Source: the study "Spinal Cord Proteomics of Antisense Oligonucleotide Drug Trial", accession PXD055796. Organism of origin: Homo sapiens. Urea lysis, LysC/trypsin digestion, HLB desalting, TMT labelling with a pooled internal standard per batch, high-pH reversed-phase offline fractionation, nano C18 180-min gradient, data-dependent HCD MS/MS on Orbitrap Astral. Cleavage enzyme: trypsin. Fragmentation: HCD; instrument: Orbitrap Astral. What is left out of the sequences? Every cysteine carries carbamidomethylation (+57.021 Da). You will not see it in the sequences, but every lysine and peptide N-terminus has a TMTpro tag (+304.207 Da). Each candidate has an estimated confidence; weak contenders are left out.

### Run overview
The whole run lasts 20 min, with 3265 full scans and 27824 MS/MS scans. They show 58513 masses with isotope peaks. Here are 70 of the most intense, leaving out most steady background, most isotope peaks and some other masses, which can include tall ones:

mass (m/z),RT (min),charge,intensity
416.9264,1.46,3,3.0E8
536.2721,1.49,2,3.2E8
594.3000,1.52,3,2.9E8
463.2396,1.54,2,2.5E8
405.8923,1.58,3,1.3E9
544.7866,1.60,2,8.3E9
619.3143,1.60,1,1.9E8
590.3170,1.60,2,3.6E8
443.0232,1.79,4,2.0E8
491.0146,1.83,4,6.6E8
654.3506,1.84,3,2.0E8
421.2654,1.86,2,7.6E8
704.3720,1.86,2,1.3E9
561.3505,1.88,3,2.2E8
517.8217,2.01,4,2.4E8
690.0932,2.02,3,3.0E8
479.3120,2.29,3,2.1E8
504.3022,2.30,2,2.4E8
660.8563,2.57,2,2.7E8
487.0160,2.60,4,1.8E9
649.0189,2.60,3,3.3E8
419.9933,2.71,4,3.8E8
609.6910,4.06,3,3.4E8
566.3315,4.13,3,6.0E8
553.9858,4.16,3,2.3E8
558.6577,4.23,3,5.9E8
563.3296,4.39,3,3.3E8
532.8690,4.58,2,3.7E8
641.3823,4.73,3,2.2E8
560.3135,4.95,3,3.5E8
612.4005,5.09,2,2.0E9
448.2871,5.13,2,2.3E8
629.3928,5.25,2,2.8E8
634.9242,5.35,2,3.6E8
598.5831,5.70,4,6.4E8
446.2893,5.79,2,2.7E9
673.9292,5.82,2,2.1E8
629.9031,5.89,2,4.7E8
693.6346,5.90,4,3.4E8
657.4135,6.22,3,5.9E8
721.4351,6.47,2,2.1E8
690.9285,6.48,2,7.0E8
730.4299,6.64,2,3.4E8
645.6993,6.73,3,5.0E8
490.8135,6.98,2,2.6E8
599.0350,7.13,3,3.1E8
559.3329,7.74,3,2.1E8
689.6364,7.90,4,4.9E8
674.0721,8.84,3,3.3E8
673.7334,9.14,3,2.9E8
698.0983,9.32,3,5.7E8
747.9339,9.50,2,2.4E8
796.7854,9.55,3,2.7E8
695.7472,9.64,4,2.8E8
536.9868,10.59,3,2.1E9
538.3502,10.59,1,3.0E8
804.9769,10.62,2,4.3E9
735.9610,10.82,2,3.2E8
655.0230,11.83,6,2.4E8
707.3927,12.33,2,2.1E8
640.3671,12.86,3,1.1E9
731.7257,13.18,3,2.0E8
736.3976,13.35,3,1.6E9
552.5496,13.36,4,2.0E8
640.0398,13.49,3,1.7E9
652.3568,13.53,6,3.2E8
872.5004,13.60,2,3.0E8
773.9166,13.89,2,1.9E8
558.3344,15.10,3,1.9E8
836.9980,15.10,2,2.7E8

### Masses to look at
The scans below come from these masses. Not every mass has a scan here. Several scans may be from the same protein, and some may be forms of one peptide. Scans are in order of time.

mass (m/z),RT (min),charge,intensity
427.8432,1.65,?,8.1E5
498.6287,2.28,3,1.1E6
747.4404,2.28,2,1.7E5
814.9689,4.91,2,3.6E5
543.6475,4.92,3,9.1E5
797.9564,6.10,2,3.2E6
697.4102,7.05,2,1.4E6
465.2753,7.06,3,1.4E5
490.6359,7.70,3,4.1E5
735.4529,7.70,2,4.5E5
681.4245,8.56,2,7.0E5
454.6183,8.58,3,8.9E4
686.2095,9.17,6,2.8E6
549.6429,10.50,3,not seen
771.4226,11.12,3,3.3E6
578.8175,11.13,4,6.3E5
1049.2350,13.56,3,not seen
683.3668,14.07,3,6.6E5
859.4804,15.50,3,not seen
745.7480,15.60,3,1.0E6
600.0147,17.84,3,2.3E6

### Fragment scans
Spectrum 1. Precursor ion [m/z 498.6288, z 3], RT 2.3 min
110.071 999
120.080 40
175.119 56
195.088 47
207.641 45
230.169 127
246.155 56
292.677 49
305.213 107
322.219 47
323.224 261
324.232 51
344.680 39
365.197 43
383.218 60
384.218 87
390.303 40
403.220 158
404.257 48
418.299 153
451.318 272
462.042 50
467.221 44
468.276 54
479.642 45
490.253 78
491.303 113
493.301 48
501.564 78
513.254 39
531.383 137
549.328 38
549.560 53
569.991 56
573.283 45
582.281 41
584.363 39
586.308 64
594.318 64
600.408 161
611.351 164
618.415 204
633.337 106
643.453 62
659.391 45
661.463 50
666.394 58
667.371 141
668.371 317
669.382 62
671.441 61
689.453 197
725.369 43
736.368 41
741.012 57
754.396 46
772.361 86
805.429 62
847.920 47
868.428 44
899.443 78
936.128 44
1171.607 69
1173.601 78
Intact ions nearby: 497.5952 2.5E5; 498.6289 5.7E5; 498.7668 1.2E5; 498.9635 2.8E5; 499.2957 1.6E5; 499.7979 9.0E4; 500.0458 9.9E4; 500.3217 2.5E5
Top candidate: IISAHGCK [99%]
Protein: Sodium/potassium-transporting ATPase subunit alpha-3 (ATP1A3, P13637)
Peak labels: immonium H 110.071; internal HG 195.088; cleaved tag 305.213; a1 390.303; y4++ 403.220; b1 418.299; y1 451.318; b2 531.383; y2-NH3 594.318; b3-H2O 600.408; y2 611.351; b3 618.415; y3 668.371; b4-H2O 671.441; b4 689.453; y4 805.429

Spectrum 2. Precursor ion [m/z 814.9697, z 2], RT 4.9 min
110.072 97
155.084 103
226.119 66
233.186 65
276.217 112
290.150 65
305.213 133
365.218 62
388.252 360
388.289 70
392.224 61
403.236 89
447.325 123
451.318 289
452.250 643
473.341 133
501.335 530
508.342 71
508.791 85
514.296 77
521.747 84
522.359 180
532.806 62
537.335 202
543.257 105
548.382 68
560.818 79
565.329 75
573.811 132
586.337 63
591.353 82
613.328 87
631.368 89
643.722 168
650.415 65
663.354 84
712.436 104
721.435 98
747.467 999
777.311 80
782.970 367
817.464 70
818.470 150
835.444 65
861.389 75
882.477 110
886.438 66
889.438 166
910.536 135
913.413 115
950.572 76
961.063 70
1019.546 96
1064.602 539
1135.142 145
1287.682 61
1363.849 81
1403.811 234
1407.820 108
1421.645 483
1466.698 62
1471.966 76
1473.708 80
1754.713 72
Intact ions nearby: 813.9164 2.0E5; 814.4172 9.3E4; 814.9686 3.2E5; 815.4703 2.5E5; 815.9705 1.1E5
Top candidate: M(+15.99)IPGYPQAK [99%]
Protein: Anoctamin-10 (ANO10, Q9NW15)
Peak labels: cleaved tag 305.213; y1 451.318; b1 452.250; b2-CH4SO 501.335; y2 522.359; y7++ 532.806; a2 537.335; internal PGYPQ 543.257; b2 565.329; y3 650.415; y4 747.467; precursor-CH4SO++ 782.970; b5-CH4SO 818.470; b5 882.477; y5 910.536; y7 1064.602

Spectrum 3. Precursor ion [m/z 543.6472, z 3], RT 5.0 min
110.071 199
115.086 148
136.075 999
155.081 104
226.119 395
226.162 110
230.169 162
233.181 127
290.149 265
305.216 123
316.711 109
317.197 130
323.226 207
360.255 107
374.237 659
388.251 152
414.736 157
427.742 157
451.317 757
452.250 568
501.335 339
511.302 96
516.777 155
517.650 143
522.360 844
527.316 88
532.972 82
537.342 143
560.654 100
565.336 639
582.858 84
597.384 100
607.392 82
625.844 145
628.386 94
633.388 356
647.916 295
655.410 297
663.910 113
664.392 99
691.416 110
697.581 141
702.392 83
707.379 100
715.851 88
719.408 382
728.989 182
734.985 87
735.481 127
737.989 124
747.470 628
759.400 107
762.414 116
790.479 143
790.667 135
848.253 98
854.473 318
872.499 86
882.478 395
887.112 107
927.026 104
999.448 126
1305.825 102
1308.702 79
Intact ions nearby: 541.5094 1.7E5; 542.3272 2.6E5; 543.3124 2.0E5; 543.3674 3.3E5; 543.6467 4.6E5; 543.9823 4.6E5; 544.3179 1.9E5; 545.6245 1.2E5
Same neutral mass as scan 2, at another charge and at about the same time. The peaks in common include that scan's b1, b2, b5, y1, y2 and y4.
Top candidate: M(+15.99)IPGYPQAK [99%]
Protein: Anoctamin-10 (ANO10, Q9NW15)
Peak labels: immonium Y 136.075; internal PG 155.081; internal PQ 226.119; y1++ 226.162; cleaved tag 305.216; y3-NH3++ 317.197; y4++ 374.237; y1 451.317; b1 452.250; b2-CH4SO 501.335; y2 522.360; a2 537.342; b2 565.336; y3-NH3 633.388; b4-CH4SO 655.410; a4 691.416; b4 719.408; y4 747.470; a5 854.473; b5 882.478

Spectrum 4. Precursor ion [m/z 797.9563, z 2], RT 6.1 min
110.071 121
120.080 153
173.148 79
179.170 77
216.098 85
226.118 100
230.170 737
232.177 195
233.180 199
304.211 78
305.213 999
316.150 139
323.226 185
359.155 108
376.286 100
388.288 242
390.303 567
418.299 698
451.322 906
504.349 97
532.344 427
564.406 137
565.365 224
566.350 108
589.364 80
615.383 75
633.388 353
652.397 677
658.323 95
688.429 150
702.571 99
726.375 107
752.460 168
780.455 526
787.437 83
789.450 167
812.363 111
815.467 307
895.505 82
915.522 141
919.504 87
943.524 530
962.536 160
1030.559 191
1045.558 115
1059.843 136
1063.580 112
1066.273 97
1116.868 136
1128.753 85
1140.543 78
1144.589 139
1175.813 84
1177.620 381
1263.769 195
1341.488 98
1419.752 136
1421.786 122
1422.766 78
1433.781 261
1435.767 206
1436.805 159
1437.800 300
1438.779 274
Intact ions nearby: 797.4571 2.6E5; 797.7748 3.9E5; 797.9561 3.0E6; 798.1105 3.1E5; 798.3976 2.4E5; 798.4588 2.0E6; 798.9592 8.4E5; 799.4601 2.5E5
Top candidate: INTFYSNK [99%]
Protein: Heat shock protein HSP 90-alpha (HSP90AA1, P07900) (or a close relative)
Peak labels: immonium F 120.080; internal NT 216.098; cleaved tag 305.213; a1 390.303; b1 418.299; y1 451.322; a2 504.349; b2 532.344; y2 565.365; b3-H2O 615.383; b3 633.388; y3 652.397; b4 780.455; precursor-NH3++ 789.450; y4 815.467; b5 943.524; y5 962.536; b6 1030.559; y6-H2O 1045.558; y6 1063.580; b7 1144.589; y7 1177.620

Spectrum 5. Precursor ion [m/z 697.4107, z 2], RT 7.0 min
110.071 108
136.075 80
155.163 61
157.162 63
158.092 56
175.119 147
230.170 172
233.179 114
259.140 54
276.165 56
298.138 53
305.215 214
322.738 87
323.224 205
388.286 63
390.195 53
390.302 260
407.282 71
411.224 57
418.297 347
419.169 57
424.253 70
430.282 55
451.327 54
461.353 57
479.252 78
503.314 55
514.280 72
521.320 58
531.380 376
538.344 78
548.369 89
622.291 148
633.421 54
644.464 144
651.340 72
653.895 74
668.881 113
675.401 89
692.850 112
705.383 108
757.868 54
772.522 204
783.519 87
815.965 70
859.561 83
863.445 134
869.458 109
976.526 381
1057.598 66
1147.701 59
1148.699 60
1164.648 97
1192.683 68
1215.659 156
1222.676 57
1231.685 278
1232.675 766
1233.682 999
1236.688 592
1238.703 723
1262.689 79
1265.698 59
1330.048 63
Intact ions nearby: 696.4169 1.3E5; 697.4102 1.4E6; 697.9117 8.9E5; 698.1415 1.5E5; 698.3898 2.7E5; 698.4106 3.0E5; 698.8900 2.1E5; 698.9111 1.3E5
Top candidate: LILQSVCTR [99%]
Protein: Integrin beta-8 (ITGB8, P26012)
Peak labels: y1-NH3 158.092; y1 175.119; y2-NH3 259.140; y2 276.165; cleaved tag 305.215; a1 390.302; b1 418.297; y3-NH3 419.169; b2 531.380; y5 622.291; b3 644.464; b4 772.522; b5 859.561; y7 863.445; y8 976.526

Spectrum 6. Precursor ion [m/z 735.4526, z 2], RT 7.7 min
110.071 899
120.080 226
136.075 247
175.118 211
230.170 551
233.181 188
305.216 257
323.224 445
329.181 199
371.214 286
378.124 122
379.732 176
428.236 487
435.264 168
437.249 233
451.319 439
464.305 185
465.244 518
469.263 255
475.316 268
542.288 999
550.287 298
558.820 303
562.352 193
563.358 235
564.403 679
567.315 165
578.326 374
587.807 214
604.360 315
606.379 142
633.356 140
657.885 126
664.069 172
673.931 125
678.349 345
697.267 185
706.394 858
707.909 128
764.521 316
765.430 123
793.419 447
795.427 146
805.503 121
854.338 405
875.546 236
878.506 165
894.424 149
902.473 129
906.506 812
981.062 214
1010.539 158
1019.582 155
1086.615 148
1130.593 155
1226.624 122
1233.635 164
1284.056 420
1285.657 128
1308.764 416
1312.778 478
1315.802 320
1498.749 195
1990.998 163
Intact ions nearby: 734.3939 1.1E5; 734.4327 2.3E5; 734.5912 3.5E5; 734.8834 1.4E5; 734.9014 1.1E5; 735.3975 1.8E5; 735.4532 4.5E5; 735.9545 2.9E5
Top candidate: CIQSILK [99%]
Protein: Nuclear pore complex protein Nup88 (NUP88, Q99567)
Peak labels: cleaved tag 305.216; internal IQS 329.181; a1 437.249; y1 451.319; b1 465.244; y2 564.403; b2 578.326; b3 706.394; y4 764.521; b4 793.419; y5-NH3 875.546; a5 878.506; b5 906.506; b6 1019.582

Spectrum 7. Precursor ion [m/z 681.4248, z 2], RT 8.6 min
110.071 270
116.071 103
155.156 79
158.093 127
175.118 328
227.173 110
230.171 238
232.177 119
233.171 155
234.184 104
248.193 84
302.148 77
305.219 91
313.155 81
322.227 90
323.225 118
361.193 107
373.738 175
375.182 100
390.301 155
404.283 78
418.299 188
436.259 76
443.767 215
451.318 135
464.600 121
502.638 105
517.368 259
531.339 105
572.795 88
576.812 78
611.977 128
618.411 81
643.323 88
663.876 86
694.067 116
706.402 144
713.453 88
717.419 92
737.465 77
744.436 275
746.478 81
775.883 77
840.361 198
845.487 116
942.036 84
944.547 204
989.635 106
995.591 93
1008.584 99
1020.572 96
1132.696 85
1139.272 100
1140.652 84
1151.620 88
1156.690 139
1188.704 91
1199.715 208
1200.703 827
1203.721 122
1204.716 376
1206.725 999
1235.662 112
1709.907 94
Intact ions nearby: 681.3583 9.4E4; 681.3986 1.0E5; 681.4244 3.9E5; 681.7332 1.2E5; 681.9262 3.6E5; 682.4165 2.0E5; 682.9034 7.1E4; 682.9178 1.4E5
Top candidate: LVTGATGLLGR [98%]
Protein: Methionine adenosyltransferase 2 subunit beta (MAT2B, Q9NZL9)
Peak labels: y1-NH3 158.093; y1 175.118; a1 390.301; b1 418.299; b2 517.368; b3 618.411; y8 744.436; b5 746.478; y9 845.487; y10 944.547

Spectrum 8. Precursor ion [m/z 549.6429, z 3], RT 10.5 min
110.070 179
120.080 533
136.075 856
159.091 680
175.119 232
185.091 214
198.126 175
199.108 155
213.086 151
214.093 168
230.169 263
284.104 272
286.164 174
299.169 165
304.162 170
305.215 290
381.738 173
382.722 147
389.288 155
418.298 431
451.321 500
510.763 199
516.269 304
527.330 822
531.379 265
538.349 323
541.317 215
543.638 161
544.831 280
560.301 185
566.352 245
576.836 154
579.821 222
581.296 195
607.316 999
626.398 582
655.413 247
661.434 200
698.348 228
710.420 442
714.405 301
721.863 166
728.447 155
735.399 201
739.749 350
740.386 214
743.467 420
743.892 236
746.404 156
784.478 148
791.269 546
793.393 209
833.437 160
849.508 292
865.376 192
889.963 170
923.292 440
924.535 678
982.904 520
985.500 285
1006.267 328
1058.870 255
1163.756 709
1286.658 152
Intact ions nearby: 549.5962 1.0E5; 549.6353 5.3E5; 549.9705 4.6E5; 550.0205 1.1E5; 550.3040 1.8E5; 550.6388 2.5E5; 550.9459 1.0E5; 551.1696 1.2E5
Top candidate: NMGWNLVGPVVR isolated at M+1 [70%]
Protein: Glomulin (GLMN, Q92990), if the peptide is right
Peak labels: immonium W 159.091; y1 175.119; cleaved tag 305.215; y5 527.330; precursor-NH3+++ 543.638; b3 607.316; y6 626.398; b4 793.393

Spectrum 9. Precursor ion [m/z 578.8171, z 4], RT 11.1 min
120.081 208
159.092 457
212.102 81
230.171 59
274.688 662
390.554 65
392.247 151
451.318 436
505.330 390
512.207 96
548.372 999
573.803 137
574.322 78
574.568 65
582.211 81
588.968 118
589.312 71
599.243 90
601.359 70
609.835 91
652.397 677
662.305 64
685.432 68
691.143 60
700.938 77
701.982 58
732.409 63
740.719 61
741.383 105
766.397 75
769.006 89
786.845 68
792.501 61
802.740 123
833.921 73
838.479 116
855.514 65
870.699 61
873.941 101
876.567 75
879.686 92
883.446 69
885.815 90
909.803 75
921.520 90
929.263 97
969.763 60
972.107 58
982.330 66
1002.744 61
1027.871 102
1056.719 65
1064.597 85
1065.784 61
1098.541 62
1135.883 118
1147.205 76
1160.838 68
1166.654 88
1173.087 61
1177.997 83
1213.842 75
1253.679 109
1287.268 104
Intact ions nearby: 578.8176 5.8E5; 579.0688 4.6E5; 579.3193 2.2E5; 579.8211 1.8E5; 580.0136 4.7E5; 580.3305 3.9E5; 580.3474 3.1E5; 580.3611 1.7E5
Top candidate: SIFWTNLSPNGGGEPK [99%]
Protein: Superoxide dismutase [Mn], mitochondrial (SOD2, P04179)
Peak labels: immonium F 120.081; immonium W 159.092; internal PN 212.102; y2++ 274.688; b1 392.247; y1 451.318; b2 505.330; internal PNGGGE 512.207; y2 548.372; y9++ 573.803; precursor-H2O++++ 574.322; precursor-NH3++++ 574.568; b3 652.397; b4 838.479; b5-H2O 921.520; b7 1166.654; b8 1253.679

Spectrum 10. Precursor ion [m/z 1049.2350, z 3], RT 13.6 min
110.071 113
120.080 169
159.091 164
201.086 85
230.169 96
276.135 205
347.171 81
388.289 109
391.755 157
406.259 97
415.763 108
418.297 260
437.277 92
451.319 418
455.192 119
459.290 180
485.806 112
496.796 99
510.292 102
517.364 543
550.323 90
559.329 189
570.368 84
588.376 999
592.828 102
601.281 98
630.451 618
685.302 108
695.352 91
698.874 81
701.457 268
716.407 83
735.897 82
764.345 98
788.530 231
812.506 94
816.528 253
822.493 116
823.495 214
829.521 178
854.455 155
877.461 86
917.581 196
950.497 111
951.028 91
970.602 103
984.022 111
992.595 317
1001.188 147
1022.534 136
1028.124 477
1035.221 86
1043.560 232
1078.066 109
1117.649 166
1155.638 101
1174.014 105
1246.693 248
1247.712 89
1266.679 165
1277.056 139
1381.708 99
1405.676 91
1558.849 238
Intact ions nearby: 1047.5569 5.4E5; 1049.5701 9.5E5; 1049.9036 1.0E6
Top candidate: LVLWTAEEQGGVGAFQYYQLHK [99%]
Protein: Carboxypeptidase Q (CPQ, Q9Y646)
Peak labels: immonium H 110.071; immonium F 120.080; immonium W 159.091; internal AE 201.086; internal FQ 276.135; internal AFQ 347.171; b1 418.297; y1 451.319; internal QYY 455.192; y5++ 496.796; b2 517.364; y2-H2O 570.368; y2 588.376; b3 630.451; y3 701.457; a4 788.530; y4-NH3 812.506; b4 816.528; y4 829.521; b5 917.581; y14++ 950.497; b6-H2O 970.602; y5 992.595; precursor-NH3+++ 1043.560; b7 1117.649; y6 1155.638; b8 1246.693; y7-NH3 1266.679; y10 1558.849

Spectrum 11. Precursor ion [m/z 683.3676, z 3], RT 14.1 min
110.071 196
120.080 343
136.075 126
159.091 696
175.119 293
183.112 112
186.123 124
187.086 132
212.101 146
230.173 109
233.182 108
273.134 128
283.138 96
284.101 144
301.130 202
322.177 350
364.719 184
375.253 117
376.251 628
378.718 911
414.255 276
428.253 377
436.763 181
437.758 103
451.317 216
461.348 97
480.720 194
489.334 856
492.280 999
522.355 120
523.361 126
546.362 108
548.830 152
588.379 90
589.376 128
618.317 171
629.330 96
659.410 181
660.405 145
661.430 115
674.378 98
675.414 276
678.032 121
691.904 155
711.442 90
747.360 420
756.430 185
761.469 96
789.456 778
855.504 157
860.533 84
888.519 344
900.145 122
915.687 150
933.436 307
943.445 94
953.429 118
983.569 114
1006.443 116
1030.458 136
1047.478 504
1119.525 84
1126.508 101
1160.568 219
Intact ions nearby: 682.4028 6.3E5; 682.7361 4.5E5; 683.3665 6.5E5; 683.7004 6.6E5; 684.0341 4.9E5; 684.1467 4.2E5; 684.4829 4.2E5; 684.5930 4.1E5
Top candidate: AIWNVINWENVTER [99%]
Protein: Superoxide dismutase [Mn], mitochondrial (SOD2, P04179)
Peak labels: immonium W 159.091; y1 175.119; b1 376.251; b2 489.334; y5 618.317; b3 675.414; y6 747.360; b4 789.456; a5 860.533; b5 888.519; y7 933.436; y8-NH3 1030.458; y8 1047.478; y9 1160.568

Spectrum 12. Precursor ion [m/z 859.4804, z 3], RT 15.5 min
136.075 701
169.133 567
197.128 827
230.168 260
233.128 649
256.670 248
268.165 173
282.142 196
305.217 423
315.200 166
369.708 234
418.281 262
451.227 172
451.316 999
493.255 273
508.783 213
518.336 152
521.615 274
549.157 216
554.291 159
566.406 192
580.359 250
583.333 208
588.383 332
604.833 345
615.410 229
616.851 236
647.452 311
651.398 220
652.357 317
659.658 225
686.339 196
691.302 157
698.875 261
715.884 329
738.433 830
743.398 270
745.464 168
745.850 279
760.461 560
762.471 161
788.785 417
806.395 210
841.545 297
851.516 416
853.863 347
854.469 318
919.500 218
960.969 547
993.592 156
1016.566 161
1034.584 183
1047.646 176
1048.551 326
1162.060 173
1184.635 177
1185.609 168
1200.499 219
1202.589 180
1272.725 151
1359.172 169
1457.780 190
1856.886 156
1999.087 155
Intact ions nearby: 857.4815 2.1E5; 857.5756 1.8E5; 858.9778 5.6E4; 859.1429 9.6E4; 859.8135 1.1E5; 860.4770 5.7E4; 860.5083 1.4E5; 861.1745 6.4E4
Top candidate: not identified

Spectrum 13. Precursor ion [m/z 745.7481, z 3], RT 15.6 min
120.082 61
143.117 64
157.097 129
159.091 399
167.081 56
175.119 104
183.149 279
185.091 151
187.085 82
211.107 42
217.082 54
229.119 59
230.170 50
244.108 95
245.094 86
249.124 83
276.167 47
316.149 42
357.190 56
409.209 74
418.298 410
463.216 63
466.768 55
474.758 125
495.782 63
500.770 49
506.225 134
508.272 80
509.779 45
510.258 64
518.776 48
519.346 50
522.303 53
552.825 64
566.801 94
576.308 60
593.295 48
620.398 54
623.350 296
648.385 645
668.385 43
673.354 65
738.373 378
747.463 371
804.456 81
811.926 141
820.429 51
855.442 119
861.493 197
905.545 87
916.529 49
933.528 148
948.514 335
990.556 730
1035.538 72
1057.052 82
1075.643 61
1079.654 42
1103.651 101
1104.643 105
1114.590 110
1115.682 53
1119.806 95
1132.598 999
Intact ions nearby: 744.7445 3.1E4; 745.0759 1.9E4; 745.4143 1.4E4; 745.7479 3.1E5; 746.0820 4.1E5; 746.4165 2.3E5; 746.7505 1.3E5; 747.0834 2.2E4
Top candidate: ITEVWGIPSPIDTVFTR [99%]
Protein: Proteoglycan 4 (PRG4, Q92954)
Peak labels: immonium F 120.082; internal PS-CO 157.097; immonium W 159.091; internal PS-H2O 167.081; y1 175.119; internal PS 185.091; internal EV-H2O 211.107; internal DT 217.082; internal EV 229.119; internal WG 244.108; internal FT 249.124; y2 276.167; internal DTV 316.149; internal WGI 357.190; b1 418.298; internal DTVF 463.216; y8++ 474.758; internal PSPID 510.258; b2 519.346; y4 522.303; y10++ 566.801; a3 620.398; y5 623.350; b3 648.385; internal PIDTVF 673.354; y6 738.373; b4 747.463; a5 905.545; b5 933.528; y8 948.514; b6 990.556; y9 1035.538; a7 1075.643; b7 1103.651; y10-H2O 1114.590; y10 1132.598

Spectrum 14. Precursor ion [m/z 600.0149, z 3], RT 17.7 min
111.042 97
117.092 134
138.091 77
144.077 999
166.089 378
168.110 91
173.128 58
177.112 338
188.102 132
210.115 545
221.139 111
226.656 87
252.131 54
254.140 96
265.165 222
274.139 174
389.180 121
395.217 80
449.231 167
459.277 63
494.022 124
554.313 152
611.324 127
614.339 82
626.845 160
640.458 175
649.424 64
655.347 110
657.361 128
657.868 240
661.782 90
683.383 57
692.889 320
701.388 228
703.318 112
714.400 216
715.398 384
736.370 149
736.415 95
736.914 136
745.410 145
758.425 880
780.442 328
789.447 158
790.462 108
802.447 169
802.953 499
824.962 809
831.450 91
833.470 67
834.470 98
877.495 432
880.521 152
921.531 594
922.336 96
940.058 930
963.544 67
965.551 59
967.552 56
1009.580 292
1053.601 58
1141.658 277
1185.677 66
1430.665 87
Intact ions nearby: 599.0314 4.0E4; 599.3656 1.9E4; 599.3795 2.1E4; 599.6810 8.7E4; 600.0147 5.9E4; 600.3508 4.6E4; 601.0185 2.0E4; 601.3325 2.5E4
Top candidate: not identified

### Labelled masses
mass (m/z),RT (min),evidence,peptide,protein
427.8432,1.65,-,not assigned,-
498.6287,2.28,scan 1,IISAHGCK,ATP1A3
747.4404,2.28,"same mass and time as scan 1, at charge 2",IISAHGCK,ATP1A3
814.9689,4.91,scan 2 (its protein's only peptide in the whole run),M(+15.99)IPGYPQAK,ANO10 (rests on one peptide)
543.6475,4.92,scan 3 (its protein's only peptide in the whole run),M(+15.99)IPGYPQAK,ANO10 (rests on one peptide)
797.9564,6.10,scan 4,INTFYSNK,HSP90AA1 (or a close relative)
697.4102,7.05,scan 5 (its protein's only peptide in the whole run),LILQSVCTR,ITGB8 (rests on one peptide)
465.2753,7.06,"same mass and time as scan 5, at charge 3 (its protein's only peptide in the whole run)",LILQSVCTR,ITGB8 (rests on one peptide)
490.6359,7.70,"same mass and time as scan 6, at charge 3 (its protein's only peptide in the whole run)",CIQSILK,NUP88 (rests on one peptide)
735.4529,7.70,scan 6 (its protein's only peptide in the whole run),CIQSILK,NUP88 (rests on one peptide)
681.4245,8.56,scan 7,LVTGATGLLGR,MAT2B
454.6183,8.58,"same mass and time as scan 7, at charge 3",LVTGATGLLGR,MAT2B
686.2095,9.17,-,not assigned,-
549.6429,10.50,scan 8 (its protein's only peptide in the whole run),NMGWNLVGPVVR isolated at M+1 (uncertain),"GLMN, if the peptide is right (rests on one peptide)"
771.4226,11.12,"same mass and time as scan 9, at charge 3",SIFWTNLSPNGGGEPK,SOD2
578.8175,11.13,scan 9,SIFWTNLSPNGGGEPK,SOD2
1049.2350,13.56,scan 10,LVLWTAEEQGGVGAFQYYQLHK,CPQ
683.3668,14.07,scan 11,AIWNVINWENVTER,SOD2
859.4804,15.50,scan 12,not assigned,-
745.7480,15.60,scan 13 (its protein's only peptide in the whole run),ITEVWGIPSPIDTVFTR,PRG4 (rests on one peptide)
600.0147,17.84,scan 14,not assigned,-

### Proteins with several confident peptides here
- Scans 9 and 11: 2 peptides of Superoxide dismutase [Mn], mitochondrial (SOD2, P04179). These scans cover residues 99-114 and 203-216 of its 222 residues.